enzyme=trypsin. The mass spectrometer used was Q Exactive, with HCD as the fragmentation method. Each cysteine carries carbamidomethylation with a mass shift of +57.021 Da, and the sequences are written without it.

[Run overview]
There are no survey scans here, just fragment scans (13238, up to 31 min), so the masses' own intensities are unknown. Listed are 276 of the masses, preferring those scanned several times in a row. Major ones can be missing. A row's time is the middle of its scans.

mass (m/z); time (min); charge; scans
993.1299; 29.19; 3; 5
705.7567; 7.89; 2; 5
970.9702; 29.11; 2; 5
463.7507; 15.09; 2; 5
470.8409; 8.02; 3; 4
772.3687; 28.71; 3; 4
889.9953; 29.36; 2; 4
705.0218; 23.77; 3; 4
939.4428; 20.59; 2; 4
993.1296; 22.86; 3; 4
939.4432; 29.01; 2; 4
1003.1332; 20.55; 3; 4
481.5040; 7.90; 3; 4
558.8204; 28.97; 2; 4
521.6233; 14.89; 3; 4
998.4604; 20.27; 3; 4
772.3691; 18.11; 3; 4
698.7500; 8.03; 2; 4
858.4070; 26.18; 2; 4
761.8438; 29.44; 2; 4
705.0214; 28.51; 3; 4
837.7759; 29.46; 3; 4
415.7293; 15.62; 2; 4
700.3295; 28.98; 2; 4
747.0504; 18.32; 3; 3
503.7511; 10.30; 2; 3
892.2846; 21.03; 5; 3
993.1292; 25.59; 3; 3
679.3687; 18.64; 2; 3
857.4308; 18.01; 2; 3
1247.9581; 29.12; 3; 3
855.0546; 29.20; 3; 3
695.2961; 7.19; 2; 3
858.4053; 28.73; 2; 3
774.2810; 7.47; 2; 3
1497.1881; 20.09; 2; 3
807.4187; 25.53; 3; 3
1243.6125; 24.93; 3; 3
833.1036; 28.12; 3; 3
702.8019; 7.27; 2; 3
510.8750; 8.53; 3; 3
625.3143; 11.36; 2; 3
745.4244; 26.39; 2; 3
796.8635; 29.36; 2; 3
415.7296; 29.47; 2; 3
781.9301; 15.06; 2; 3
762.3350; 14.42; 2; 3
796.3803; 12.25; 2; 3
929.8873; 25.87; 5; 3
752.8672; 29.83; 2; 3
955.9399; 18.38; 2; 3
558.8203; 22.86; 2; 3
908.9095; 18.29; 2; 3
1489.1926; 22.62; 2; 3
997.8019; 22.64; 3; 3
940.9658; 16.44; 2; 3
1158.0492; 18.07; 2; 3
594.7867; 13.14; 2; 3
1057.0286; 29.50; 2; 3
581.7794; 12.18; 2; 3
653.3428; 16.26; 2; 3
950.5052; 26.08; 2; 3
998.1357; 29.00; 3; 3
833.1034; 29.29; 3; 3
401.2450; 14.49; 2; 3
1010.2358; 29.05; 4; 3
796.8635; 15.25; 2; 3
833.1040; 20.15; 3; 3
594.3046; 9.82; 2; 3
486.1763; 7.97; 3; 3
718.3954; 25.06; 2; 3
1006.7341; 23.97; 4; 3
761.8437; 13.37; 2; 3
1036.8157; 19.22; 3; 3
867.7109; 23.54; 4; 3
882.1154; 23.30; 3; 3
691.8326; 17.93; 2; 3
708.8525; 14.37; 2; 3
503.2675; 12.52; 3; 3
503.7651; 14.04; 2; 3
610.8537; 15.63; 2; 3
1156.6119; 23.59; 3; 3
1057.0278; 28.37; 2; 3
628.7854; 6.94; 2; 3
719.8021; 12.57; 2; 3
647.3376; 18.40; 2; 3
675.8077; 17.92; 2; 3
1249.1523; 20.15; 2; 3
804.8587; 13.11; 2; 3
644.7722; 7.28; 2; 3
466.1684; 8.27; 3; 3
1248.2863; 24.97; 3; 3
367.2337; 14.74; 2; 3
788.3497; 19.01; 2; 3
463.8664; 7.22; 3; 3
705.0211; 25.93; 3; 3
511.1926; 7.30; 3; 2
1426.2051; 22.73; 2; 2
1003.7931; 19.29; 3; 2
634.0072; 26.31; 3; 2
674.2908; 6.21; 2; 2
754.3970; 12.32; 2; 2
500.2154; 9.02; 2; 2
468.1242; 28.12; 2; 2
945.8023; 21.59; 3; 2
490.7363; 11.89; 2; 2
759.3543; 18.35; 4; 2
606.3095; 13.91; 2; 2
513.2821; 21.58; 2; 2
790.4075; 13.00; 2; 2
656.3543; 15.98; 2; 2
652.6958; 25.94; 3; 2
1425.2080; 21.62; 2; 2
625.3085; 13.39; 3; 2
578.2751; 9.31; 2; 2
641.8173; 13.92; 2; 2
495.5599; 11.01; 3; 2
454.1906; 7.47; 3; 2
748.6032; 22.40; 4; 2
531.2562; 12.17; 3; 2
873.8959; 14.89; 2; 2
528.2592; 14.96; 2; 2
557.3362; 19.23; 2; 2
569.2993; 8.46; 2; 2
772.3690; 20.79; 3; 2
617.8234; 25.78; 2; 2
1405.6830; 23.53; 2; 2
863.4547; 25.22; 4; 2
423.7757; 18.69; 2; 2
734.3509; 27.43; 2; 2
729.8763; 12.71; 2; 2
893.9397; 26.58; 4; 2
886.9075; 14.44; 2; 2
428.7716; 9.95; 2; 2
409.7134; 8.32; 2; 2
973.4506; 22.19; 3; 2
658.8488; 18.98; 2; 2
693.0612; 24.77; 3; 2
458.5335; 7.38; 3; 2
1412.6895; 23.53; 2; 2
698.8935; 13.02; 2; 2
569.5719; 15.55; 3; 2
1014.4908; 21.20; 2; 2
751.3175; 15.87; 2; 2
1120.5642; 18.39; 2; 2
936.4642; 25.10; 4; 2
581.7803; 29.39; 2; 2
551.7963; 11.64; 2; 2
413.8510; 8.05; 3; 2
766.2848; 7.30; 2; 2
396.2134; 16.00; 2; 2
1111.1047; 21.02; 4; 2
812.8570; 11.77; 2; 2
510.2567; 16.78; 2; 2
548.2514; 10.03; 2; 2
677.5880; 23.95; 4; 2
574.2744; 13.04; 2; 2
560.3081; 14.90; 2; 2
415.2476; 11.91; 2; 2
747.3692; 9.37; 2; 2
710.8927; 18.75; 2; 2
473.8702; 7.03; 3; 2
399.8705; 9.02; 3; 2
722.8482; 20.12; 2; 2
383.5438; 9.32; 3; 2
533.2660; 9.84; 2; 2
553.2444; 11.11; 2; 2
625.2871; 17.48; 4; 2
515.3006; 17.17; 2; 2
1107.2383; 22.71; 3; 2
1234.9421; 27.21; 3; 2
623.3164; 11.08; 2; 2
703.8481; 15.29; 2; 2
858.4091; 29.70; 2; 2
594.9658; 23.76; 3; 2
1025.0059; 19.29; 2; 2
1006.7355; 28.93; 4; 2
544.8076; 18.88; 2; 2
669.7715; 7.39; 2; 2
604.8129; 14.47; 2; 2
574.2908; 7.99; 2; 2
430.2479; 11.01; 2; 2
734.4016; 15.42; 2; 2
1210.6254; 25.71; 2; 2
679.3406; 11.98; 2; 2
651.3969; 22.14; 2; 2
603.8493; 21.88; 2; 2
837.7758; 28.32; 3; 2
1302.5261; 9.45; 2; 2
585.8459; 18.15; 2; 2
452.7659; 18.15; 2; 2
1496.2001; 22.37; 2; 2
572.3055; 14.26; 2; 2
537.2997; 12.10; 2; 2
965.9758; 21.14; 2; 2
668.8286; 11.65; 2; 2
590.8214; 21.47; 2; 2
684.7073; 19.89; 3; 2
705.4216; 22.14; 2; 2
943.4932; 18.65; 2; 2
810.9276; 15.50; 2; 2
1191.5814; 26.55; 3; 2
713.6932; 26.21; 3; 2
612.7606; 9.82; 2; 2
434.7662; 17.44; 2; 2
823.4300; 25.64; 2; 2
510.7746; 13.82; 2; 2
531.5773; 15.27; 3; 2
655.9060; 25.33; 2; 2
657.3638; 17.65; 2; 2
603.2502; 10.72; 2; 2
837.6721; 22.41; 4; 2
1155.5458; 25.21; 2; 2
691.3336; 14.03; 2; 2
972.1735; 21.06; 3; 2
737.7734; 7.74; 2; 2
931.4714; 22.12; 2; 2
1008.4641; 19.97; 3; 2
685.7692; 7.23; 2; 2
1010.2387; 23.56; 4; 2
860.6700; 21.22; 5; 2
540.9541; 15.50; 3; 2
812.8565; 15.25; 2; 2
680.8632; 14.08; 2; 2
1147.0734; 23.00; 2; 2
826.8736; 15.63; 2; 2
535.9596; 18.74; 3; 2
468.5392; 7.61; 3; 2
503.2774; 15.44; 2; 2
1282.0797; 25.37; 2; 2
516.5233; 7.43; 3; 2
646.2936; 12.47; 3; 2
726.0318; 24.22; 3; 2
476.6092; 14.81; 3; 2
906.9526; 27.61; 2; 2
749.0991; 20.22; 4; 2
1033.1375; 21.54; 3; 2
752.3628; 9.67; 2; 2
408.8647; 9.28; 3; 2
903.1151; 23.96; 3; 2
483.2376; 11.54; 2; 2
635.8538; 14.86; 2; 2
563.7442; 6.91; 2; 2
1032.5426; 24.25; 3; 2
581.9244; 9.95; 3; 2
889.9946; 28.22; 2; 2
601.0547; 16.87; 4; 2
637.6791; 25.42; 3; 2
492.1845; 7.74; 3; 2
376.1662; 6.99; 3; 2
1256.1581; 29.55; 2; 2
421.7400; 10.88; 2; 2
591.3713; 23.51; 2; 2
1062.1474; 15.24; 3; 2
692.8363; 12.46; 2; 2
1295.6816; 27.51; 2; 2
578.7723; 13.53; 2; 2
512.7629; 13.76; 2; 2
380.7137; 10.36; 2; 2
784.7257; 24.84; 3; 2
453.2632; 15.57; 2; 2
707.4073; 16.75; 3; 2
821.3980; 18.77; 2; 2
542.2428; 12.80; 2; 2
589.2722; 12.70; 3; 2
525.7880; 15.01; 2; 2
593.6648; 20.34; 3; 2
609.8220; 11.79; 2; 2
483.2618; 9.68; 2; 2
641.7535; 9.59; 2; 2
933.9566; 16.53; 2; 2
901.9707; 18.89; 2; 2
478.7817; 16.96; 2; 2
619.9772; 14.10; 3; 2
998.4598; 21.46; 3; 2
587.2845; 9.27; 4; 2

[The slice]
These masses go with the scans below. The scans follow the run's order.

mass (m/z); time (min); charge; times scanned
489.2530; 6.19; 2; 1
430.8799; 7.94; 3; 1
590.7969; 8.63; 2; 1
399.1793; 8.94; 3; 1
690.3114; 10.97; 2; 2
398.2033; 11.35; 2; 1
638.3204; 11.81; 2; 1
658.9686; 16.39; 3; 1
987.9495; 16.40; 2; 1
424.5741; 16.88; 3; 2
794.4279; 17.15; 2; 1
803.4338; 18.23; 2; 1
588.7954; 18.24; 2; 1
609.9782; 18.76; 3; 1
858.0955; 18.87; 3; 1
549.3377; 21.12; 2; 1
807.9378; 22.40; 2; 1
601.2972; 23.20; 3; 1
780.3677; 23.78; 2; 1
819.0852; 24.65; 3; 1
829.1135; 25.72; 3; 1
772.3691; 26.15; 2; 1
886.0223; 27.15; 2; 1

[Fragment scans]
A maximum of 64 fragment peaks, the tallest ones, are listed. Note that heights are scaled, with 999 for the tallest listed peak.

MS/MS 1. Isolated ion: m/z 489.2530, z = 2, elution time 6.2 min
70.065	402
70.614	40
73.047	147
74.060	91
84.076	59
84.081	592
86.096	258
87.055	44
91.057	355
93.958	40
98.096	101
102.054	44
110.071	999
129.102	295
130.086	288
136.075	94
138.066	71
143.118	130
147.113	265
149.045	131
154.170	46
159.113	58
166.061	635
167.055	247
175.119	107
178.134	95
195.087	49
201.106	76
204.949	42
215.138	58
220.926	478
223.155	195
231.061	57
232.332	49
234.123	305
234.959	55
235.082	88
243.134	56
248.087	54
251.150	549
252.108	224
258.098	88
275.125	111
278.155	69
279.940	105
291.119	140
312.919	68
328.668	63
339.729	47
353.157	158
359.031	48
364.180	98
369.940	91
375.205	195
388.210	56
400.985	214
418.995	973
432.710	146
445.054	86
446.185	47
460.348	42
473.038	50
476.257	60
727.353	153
Call: IHHNTPMK (prob. 0.99)
Marked peaks: immonium P 70.07; immonium T 74.06; immonium K-NH3 84.08; immonium L/I 86.10; immonium N 87.06; immonium H 110.07; y1-H2O 129.10; y1-NH3 130.09; y1 147.11; a2 223.16; b2 251.15; y2 278.16; int HNT 353.16; y6 2+ 364.18; y3 375.21; b3 388.21; y7 2+ 432.71; y4 476.26; y6 727.35

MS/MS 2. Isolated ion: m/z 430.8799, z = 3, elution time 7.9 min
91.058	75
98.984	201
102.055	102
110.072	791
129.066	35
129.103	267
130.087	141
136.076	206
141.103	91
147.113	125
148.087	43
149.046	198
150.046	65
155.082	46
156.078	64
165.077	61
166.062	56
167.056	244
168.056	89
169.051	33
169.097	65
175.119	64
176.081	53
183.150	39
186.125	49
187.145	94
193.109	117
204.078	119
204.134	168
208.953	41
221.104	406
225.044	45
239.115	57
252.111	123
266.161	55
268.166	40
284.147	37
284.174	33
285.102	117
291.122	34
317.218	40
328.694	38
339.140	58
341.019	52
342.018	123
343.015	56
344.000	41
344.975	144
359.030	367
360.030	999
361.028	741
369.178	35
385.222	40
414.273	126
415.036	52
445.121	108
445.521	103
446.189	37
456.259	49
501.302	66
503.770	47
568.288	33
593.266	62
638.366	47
Call: M[+15.9949]HPAAEHSPLGK (prob. 0.99)
Marked peaks: immonium E 102.06; immonium H 110.07; y1-H2O 129.10; y1-NH3 130.09; y1 147.11; y2-H2O 186.13; y2 204.13; b2-CH4SO 221.10; int PLG 268.17; b2 285.10; y3 317.22; int PAAE 369.18; y4 414.27; y5 501.30; y10 2+ 503.77; int PAAEHS 593.27; y6 638.37

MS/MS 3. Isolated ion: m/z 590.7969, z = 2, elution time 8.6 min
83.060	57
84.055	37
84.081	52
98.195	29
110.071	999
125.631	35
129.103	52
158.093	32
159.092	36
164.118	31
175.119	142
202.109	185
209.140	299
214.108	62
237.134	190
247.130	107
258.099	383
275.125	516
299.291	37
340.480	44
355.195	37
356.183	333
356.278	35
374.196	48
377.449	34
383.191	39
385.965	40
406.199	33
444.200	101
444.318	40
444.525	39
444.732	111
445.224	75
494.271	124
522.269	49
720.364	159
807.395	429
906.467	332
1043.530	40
Call: HHVSPEGVYR (prob. 0.99)
Marked peaks: immonium H 110.07; y1-NH3 158.09; y1 175.12; int HV-CO 209.14; int HV 237.13; a2 247.13; b2 275.13; b3-H2O 356.18; b3 374.20; int PEGV 383.19; y8-H2O 2+ 444.73; y8-NH3 2+ 445.22; y4 494.27; y9 2+ 522.27; y6 720.36; y7 807.40; y8 906.47; y9 1043.53

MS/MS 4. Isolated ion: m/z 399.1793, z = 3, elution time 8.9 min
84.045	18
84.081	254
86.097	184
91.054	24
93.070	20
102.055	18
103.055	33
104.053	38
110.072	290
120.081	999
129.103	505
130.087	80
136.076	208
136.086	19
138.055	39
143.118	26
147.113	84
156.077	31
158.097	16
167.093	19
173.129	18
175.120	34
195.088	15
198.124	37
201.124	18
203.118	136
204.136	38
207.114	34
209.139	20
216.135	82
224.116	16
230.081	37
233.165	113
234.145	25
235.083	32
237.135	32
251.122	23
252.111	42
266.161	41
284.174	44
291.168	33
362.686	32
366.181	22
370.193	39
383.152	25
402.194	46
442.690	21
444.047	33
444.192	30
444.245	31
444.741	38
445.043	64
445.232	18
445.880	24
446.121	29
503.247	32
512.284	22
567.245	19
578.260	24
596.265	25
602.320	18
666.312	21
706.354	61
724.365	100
Call: FMNHVM[+15.9949]ESGK (prob. 0.99)
Marked peaks: immonium E-H2O 84.05; immonium K-NH3 84.08; immonium E 102.06; immonium M 104.05; immonium H 110.07; immonium F 120.08; y1-H2O 129.10; y1-NH3 130.09; y1 147.11; y2 204.14; a2 251.12; y3 291.17; y7-CH4SO 2+ 370.19; int MNH 383.15; y7 2+ 402.19; y5-CH4SO 503.25; y5 567.25; y6-CH4SO 602.32; y6 666.31

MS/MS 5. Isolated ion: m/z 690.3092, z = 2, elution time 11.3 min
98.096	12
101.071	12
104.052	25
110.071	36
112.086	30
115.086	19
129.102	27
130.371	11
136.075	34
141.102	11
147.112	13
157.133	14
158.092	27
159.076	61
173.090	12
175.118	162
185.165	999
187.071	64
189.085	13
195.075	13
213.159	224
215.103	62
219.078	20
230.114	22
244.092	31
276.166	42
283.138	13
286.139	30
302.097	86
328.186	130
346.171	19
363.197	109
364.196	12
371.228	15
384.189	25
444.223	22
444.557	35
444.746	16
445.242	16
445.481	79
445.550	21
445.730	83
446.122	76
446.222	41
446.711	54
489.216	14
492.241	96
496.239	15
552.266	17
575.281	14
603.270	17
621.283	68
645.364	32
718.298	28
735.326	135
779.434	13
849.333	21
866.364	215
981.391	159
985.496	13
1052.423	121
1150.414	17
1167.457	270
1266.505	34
Call: LVDADMNEESTR (prob. 0.99)
Marked peaks: immonium M 104.05; immonium R-NH3 112.09; y1-NH3 158.09; int DA-CO 159.08; y1 175.12; a2 185.17; int DA 187.07; int ST 189.09; b2 213.16; int VD 215.10; int NE 244.09; y2 276.17; int VDA 286.14; int DAD 302.10; b3 328.19; y3-NH3 346.17; y3 363.20; y4 492.24; b5-H2O 496.24; y5-H2O 603.27; y5 621.28; y6-NH3 718.30; y6 735.33; y7-NH3 849.33; y7 866.36; y8 981.39; y9 1052.42; y10 1167.46

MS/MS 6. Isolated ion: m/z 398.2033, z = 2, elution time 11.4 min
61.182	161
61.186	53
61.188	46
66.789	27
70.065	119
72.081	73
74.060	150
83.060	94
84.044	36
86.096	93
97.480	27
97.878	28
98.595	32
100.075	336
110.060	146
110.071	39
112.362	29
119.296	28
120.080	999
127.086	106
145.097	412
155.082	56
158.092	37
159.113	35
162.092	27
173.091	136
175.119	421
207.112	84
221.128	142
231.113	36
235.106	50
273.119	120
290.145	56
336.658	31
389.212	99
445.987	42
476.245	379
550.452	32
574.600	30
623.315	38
Call: ATFSVDR (prob. 0.99)
Marked peaks: immonium V 72.08; immonium T 74.06; immonium F 120.08; a2 145.10; b2-H2O 155.08; y1-NH3 158.09; b2 173.09; y1 175.12; int FS-CO 207.11; int FS 235.11; y2-NH3 273.12; y2 290.15; y3 389.21; y4 476.25; y5 623.32

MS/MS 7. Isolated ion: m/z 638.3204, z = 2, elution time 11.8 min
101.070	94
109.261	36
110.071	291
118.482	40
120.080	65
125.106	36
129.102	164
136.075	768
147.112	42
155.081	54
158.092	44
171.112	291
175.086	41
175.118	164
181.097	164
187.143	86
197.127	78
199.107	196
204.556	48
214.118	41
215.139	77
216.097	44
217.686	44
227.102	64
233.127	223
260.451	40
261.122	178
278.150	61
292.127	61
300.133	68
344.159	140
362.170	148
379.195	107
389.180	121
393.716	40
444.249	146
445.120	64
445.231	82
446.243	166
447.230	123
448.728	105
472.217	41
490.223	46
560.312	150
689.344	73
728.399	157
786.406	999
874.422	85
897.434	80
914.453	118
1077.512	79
Call: TPYQPEISQGR (prob. 0.99)
Marked peaks: immonium Q 101.07; immonium Y 136.08; y1-NH3 158.09; a2 171.11; y1 175.12; b2-H2O 181.10; b2 199.11; int SQ 216.10; int PE 227.10; int PY-CO 233.13; int PY 261.12; int YQ 292.13; b3-H2O 344.16; b3 362.17; int PYQ 389.18; y4 447.23; y8-H2O 2+ 448.73; b4-H2O 472.22; b4 490.22; y5 560.31; y7 786.41; y8-NH3 897.43; y8 914.45; y9 1077.51

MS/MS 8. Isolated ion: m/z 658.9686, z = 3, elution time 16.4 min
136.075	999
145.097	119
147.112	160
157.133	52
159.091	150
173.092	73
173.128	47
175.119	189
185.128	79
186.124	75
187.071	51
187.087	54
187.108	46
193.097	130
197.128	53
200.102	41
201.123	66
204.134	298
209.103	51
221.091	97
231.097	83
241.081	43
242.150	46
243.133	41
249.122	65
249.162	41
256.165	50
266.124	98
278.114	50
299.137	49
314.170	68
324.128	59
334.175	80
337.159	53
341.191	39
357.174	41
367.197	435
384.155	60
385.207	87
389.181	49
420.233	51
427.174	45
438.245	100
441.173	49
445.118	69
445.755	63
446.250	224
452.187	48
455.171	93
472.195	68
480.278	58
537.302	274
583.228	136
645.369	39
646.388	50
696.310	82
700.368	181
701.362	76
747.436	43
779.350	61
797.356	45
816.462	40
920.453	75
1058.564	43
Call: MDAHQLTEEGYYGIYGK (prob. 0.99)
Marked peaks: immonium Y 136.08; y1 147.11; y2-H2O 186.12; int DA 187.07; y2-NH3 187.11; int GY-CO 193.10; y2 204.13; int AH 209.10; int GY 221.09; int TE 231.10; int QL 242.15; int HQ 266.12; int DAH 324.13; int YGI 334.18; int AHQ 337.16; y3 367.20; int GYY 384.16; a4 427.17; int GYYG 441.17; int DAHQ 452.19; b4 455.17; y4 480.28; y5 537.30; b5 583.23; b6 696.31; y6 700.37; b7-H2O 779.35; b7 797.36; y8 920.45

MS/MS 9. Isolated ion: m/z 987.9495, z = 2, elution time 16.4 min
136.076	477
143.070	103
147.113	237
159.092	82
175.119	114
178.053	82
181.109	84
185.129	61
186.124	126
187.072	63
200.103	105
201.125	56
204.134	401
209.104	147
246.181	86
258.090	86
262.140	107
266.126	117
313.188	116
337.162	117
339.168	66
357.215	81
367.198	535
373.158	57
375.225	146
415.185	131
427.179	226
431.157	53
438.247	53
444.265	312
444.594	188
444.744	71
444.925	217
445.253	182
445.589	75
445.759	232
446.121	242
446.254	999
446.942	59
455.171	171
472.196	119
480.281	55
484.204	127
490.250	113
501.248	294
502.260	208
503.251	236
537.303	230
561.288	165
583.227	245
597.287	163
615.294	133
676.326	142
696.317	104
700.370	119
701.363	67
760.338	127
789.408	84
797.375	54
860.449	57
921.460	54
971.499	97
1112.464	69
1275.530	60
Same neutral mass as scan 8, in a different charge state and at about the same time. Recurring here: that scan's b5, b6, y1, y2, y3, y4, y5 and y6.
Call: MDAHQLTEEGYYGIYGK (prob. 0.99)
Marked peaks: immonium Y 136.08; y1 147.11; y2-H2O 186.12; y2 204.13; int AHQ 337.16; y3 367.20; a4 427.18; b4 455.17; y4 480.28; y5 537.30; b5 583.23; b6 696.32; y6 700.37; b10 1112.46; b11 1275.53

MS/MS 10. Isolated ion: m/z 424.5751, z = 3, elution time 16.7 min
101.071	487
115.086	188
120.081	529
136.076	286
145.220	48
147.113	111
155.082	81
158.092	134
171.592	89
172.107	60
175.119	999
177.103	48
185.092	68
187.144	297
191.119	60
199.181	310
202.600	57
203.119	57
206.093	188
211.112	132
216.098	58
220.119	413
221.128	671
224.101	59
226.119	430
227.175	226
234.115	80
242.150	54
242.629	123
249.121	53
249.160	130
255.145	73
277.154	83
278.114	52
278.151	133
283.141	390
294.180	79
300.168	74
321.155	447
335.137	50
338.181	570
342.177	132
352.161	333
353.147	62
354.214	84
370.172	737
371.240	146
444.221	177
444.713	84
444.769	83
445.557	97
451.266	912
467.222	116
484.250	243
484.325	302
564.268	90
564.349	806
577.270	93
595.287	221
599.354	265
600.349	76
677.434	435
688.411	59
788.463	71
Call: PGQSPQLLIYR (prob. 0.99)
Marked peaks: immonium Q 101.07; immonium Y 136.08; b2 155.08; y1-NH3 158.09; y1 175.12; int SP 185.09; int LL-CO 199.18; int QS 216.10; int PQ 226.12; int LL 227.18; int QL 242.15; int IY-CO 249.16; a3 255.15; int IY 277.15; b3 283.14; y2-NH3 321.16; y2 338.18; a4 342.18; b4-H2O 352.16; b4-NH3 353.15; b4 370.17; y3 451.27; b5 467.22; y4 564.35; b6-H2O 577.27; b6 595.29; y5 677.43; y6-NH3 788.46

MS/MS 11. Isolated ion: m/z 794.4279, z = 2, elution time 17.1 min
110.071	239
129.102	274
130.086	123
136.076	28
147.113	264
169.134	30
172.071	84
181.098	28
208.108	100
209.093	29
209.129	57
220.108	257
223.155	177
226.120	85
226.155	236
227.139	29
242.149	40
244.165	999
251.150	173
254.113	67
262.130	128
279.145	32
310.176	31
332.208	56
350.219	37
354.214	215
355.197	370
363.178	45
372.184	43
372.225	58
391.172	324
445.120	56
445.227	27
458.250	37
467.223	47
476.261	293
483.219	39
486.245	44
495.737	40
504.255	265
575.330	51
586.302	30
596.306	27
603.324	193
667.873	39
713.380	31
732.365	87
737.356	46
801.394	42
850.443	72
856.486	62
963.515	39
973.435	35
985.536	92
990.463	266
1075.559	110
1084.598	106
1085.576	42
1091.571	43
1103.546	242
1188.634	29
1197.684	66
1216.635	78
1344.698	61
Call: [-17.0265]-QHAALVEERVLDPK (prob. 0.65) or [-17.0265]-QHAAVLEERVLDPK (prob. 0.05)
Marked peaks for the leading candidate: immonium H 110.07; y1-H2O 129.10; y1-NH3 130.09; y1 147.11; y2-H2O 226.16; y2-NH3 227.14; y2 244.17; a4 363.18; b4 391.17; a5 476.26; b5-H2O 486.25; b5 504.26; a6 575.33; b6-NH3 586.30; b6 603.32; b7 732.37; y7 856.49; y8 985.54; y9 1084.60; y10 1197.68; b12 1344.70

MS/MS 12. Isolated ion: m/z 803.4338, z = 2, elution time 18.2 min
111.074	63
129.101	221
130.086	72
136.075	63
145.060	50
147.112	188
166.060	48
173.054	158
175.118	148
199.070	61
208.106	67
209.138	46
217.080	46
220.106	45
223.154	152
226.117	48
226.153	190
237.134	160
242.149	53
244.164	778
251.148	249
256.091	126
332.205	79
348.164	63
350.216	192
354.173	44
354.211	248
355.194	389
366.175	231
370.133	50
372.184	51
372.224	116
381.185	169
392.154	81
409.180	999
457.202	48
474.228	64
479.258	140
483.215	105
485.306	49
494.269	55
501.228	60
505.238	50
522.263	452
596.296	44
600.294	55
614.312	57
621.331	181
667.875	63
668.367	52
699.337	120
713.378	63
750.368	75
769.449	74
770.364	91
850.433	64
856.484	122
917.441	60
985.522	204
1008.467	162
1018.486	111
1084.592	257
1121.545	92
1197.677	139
Call: no reliable match

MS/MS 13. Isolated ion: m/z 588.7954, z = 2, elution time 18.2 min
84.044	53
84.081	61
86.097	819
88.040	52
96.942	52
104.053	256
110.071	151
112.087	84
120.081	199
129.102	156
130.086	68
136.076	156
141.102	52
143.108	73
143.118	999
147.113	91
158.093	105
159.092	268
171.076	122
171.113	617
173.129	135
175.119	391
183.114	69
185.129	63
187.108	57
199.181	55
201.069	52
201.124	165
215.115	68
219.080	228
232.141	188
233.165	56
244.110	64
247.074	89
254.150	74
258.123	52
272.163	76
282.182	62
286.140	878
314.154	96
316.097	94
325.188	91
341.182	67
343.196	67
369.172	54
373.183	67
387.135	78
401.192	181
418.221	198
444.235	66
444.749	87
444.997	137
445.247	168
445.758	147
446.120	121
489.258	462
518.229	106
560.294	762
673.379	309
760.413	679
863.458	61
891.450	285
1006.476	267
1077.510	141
Call: VADMSLAAWGR (prob. 0.99)
Marked peaks: immonium L/I 86.10; immonium D 88.04; immonium M 104.05; immonium R-NH3 112.09; a2 143.12; y1-NH3 158.09; immonium W 159.09; b2 171.11; int SL-CO 173.13; y1 175.12; int SL-H2O 183.11; int LA 185.13; int MS-H2O 201.07; int SL 201.12; y2-NH3 215.12; int MS 219.08; y2 232.14; int WG 244.11; int DM 247.07; int AW 258.12; b3 286.14; int SLAA 343.20; y3-NH3 401.19; y3 418.22; y4 489.26; y5 560.29; y6 673.38; y7 760.41; y8 891.45; y9 1006.48; y10 1077.51

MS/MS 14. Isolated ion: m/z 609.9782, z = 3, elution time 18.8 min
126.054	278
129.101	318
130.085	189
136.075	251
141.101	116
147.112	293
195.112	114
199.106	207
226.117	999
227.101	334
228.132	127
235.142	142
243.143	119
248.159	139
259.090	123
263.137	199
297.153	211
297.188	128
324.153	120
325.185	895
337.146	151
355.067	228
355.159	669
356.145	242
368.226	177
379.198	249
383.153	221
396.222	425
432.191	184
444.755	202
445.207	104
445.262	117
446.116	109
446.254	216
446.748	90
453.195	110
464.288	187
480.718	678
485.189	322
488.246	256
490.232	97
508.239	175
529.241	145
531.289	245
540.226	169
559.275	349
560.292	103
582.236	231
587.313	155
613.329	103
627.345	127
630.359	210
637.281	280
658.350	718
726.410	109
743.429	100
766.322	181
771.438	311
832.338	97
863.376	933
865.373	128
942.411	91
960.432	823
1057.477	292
Call: APQVYVLPPPEEEMTK (prob. 0.99)
Marked peaks: y1-H2O 129.10; y1-NH3 130.09; immonium Y 136.08; a2 141.10; y1 147.11; int PP 195.11; int PE-CO 199.11; int PQ 226.12; int PE 227.10; int QV 228.13; int VY-CO 235.14; y2 248.16; int EE 259.09; int VY 263.14; b3 297.15; int PPE 324.15; int PQV 325.19; int PEE 356.15; a4 368.23; y3 379.20; b4 396.22; y7 2+ 432.19; int PPEE 453.20; y8 2+ 480.72; int PQVY 488.25; y4-H2O 490.23; y4 508.24; y9 2+ 529.24; int PPEEE 582.24; int PQVYV 587.31; a6 630.36; y5 637.28; b6 658.35; y6 766.32; b7 771.44; y7 863.38; y8-H2O 942.41; y8 960.43; y9 1057.48

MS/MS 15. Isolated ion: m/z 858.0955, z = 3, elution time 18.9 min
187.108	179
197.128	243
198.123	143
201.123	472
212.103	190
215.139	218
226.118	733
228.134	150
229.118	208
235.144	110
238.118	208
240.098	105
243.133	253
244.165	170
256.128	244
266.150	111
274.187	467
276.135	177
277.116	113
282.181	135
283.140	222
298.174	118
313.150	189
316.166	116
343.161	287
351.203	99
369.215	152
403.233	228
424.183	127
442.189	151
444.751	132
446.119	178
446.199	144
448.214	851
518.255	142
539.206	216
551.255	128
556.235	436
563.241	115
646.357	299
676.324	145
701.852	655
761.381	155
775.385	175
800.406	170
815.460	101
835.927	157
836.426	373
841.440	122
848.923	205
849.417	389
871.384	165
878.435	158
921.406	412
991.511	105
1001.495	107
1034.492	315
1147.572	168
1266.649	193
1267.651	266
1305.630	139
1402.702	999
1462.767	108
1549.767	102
Call: VSLPQSENPAFPGTLICDKDEVR (prob. 0.99)
Marked peaks: b2 187.11; int PGT-H2O 238.12; int PGT 256.13; y2 274.19; b3-H2O 282.18; int NPA 283.14; int SLP 298.17; int PQS 313.15; int PAF 316.17; int PGTL 369.22; y3 403.23; y4 518.26; int PQSEN 556.24; y5 646.36; y12 2+ 701.85; y6 761.38; y13 2+ 775.39; y7 921.41; y8 1034.49; y9 1147.57; b12 1267.65; y11 1305.63; y12 1402.70; y13 1549.77

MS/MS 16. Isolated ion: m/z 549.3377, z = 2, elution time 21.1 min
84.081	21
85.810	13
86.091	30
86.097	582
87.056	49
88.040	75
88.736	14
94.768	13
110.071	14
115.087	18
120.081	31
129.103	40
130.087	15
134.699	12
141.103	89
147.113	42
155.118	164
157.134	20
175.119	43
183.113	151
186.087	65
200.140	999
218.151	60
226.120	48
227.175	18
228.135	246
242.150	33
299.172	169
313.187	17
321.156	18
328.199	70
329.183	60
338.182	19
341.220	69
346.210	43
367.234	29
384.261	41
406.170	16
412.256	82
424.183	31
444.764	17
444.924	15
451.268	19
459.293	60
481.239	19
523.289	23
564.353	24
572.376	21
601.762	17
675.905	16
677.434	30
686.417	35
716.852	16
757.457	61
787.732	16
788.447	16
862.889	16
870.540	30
Call: NIIANLLQAK (prob. 0.99)
Marked peaks: immonium K-NH3 84.08; immonium L/I 86.10; a1 87.06; y1-H2O 129.10; y1-NH3 130.09; y1 147.11; int AN 186.09; a2 200.14; y2 218.15; int II 227.18; b2 228.14; int LQ 242.15; int IAN 299.17; int LQA 313.19; y3-H2O 328.20; y3-NH3 329.18; b3 341.22; y3 346.21; a4 384.26; b4 412.26; y4 459.29; y5 572.38; y6 686.42; y7 757.46; y8 870.54

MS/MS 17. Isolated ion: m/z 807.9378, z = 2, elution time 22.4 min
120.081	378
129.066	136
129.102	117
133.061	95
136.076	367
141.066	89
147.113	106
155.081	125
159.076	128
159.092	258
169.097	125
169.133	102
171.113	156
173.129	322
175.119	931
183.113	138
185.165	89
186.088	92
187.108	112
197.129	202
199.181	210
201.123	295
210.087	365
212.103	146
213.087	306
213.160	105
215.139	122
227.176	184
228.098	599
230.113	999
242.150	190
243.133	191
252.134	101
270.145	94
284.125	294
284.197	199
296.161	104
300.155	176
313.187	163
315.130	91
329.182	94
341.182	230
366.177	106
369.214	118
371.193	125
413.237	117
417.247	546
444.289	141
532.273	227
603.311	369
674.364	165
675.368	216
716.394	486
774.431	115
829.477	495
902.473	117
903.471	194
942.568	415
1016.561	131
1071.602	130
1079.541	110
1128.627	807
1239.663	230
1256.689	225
Call: GTSLQGELLLADLER (prob. 0.99)
Marked peaks: b2-H2O 141.07; b2 159.08; y1 175.12; b3-H2O 228.10; int GEL 300.16; int QGE 315.13; int SLQ 329.18; b4-H2O 341.18; int GELL 413.24; y3 417.25; y4 532.27; y5 603.31; y6 716.39; y7 829.48; y8 942.57; y9 1071.60; y10 1128.63; y11-NH3 1239.66; y11 1256.69

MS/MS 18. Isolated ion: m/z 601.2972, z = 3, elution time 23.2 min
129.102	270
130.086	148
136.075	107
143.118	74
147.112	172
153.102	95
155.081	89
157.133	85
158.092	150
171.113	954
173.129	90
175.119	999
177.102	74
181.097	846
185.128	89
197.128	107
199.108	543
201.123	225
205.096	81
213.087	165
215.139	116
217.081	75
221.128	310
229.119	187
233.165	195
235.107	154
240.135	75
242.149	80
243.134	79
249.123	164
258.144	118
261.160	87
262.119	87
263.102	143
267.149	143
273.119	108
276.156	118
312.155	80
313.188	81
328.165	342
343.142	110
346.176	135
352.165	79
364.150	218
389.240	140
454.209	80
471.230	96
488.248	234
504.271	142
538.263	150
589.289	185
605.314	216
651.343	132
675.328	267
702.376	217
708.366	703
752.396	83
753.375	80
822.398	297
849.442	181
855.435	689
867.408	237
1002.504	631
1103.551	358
Call: KPMNFGFLDFTDLEK (prob. 0.99)
Marked peaks: y1-H2O 129.10; y1-NH3 130.09; y1 147.11; y2-H2O 258.14; y2 276.16; y3 389.24; b4-NH3 454.21; y4 504.27; y5 605.31; b6 675.33; b7 822.40; y7 867.41

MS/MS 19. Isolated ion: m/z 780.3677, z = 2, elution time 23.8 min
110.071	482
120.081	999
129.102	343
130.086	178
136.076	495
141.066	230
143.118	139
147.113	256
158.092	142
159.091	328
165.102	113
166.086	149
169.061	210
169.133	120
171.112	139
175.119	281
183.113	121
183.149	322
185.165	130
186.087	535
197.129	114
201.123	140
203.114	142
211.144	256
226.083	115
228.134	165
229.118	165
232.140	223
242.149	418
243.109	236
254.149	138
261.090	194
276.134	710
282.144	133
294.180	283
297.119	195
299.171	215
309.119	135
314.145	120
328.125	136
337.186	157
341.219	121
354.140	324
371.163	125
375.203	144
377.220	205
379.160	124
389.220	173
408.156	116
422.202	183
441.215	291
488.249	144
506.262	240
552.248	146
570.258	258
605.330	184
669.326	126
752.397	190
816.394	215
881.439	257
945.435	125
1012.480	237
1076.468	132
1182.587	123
Call: ANQGLMEFVEM[+15.9949]FK (prob. 0.99)
Marked peaks: immonium F 120.08; y1-H2O 129.10; y1-NH3 130.09; y1 147.11; a2 158.09; b2-NH3 169.06; b2 186.09; y2 294.18; b3-NH3 297.12; int QGL 299.17; b3 314.15; b4-NH3 354.14; b4 371.16; y3-CH4SO 377.22; int MEF 408.16; y3 441.22; y4-CH4SO 506.26; y4-H2O 552.25; y4 570.26; y5-CH4SO 605.33; y5 669.33; y6-CH4SO 752.40; y6 816.39; y7-CH4SO 881.44; y7 945.44; y8-CH4SO 1012.48; y8 1076.47; y10-CH4SO 1182.59

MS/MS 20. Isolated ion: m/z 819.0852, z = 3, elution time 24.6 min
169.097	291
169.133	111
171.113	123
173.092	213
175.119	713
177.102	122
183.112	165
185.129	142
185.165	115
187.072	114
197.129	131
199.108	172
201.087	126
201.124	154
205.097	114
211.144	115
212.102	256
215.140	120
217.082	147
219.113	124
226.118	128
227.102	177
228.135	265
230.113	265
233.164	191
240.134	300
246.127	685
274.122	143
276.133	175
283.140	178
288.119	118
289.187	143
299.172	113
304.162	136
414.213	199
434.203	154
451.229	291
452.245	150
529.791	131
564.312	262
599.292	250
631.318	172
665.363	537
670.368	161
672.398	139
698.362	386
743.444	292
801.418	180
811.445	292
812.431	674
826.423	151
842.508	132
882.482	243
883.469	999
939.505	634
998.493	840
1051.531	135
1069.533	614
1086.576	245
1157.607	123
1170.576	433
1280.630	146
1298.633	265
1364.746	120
Call: LYHGQVLAGFAGATADAFTLFER (prob. 0.50) or LYHGQVIAGFAGATADAFTLFER (prob. 0.50)
Marked peaks for the leading candidate: int AT 173.09; y1 175.12; int GF-CO 177.10; int LA 185.13; int AD 187.07; int TL-H2O 197.13; int GF 205.10; int GAT-H2O 212.10; int TL 215.14; int FA 219.11; y3 2+ 226.12; int QV 228.14; int GAT 230.11; int AGF 276.13; int TAD 288.12; y2 304.16; b3 414.21; y3-NH3 434.20; y3 451.23; y4 564.31; b5 599.29; y5 665.36; a6 670.37; b6 698.36; b7 811.45; y6 812.43; b8 882.48; y7 883.47; b9 939.51; y8 998.49; y9 1069.53; b10 1086.58; b11 1157.61; y10 1170.58; y12-H2O 1280.63; y12 1298.63

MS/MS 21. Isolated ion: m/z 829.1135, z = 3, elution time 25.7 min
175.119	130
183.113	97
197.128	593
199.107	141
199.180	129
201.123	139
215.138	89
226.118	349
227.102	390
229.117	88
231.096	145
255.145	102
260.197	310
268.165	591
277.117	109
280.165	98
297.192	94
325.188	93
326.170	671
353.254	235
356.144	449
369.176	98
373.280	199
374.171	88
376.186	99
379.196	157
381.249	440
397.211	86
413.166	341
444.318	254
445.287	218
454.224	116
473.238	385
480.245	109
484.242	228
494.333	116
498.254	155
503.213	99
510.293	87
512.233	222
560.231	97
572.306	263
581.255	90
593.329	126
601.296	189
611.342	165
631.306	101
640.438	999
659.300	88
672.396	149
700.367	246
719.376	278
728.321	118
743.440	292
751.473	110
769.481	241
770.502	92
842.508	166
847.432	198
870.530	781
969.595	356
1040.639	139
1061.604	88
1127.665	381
Call: GAPVEFVFPEEGVSAVTEPVAIIK (prob. 0.99)
Marked peaks: b3 226.12; y2 260.20; int APV 268.17; a4 297.19; b4 325.19; int PVE 326.17; int PEE 356.14; y3 373.28; int FPE 374.17; int VEF 376.19; int PVAI 381.25; int PEEG 413.17; y4 444.32; int PVEF 473.24; int PVAII 494.33; int FPEE 503.21; int PEEGV 512.23; int PVEFV 572.31; b6 601.30; y6 640.44; b7 700.37; int PVEFVF 719.38; y7-H2O 751.47; y7 769.48; b8 847.43; y8 870.53; y9 969.60; y10 1040.64; y11 1127.67

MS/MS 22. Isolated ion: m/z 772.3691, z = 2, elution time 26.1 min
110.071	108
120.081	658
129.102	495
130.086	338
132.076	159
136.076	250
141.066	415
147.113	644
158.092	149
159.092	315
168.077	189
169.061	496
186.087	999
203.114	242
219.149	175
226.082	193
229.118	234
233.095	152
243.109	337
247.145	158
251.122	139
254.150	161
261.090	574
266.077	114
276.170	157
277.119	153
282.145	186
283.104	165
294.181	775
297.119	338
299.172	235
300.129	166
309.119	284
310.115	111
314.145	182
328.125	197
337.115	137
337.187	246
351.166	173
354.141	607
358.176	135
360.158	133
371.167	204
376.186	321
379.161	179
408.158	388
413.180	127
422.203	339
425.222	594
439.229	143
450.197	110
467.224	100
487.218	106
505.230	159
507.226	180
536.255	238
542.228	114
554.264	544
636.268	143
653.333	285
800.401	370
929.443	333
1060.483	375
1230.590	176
Compared with scan 19, the neutral mass is about 16.00 Da lighter. The peaks in common include scan 19's b2, b3, b4, y1 and y2. Moved by the same mass: that scan's y3 to 425.22, y4 to 554.26, y5 to 653.33, y6 to 800.40, y7 to 929.44.
Call: ANQGLMEFVEMFK (prob. 0.99)
Marked peaks: immonium F 120.08; y1-H2O 129.10; y1-NH3 130.09; y1 147.11; a2 158.09; b2-H2O 168.08; b2-NH3 169.06; b2 186.09; int FV-CO 219.15; int VE 229.12; int ME-CO 233.10; int NQ 243.11; int FV 247.15; int ME 261.09; y2-H2O 276.17; int EF 277.12; y2 294.18; b3-NH3 297.12; int QGL 299.17; int NQG 300.13; b3 314.15; b4-NH3 354.14; int EFV-H2O 358.18; int VEM 360.16; b4 371.17; int EFV 376.19; int MEF 408.16; y3 425.22; b5-NH3 467.22; int EFVE 505.23; int MEFV 507.23; y4-H2O 536.26; y4 554.26; y5 653.33; y6 800.40; y7 929.44; y8 1060.48; y10 1230.59

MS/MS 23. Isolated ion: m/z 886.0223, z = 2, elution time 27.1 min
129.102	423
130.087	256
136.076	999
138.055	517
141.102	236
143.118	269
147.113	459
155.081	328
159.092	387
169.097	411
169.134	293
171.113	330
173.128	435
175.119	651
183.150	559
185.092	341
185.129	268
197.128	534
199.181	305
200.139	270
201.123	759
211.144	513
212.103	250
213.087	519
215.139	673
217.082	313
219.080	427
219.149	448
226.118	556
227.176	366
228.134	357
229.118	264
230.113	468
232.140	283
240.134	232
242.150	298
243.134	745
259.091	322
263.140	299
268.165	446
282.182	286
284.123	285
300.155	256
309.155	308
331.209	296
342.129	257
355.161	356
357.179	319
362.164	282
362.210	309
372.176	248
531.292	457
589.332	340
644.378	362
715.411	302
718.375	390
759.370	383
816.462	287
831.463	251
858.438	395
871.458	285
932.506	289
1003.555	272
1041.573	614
Call: unidentified

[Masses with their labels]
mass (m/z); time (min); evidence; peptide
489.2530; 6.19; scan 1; IHHNTPMK
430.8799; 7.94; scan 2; M[+15.9949]HPAAEHSPLGK
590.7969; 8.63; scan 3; HHVSPEGVYR
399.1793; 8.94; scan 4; FMNHVM[+15.9949]ESGK
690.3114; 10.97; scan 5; LVDADMNEESTR
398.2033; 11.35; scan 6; ATFSVDR
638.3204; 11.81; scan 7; TPYQPEISQGR
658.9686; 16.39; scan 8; MDAHQLTEEGYYGIYGK
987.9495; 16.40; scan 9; MDAHQLTEEGYYGIYGK
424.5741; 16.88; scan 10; PGQSPQLLIYR
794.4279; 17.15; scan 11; [-17.0265]-QHAALVEERVLDPK (uncertain)
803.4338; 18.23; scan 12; unlabelled
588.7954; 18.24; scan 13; VADMSLAAWGR
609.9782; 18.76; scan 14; APQVYVLPPPEEEMTK
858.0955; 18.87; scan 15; VSLPQSENPAFPGTLICDKDEVR
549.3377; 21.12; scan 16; NIIANLLQAK
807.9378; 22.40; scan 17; GTSLQGELLLADLER
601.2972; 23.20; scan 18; KPMNFGFLDFTDLEK
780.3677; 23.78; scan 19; ANQGLMEFVEM[+15.9949]FK
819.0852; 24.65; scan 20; LYHGQVLAGFAGATADAFTLFER (I or L uncertain)
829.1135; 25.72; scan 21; GAPVEFVFPEEGVSAVTEPVAIIK
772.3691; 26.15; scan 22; ANQGLMEFVEMFK
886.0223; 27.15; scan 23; unlabelled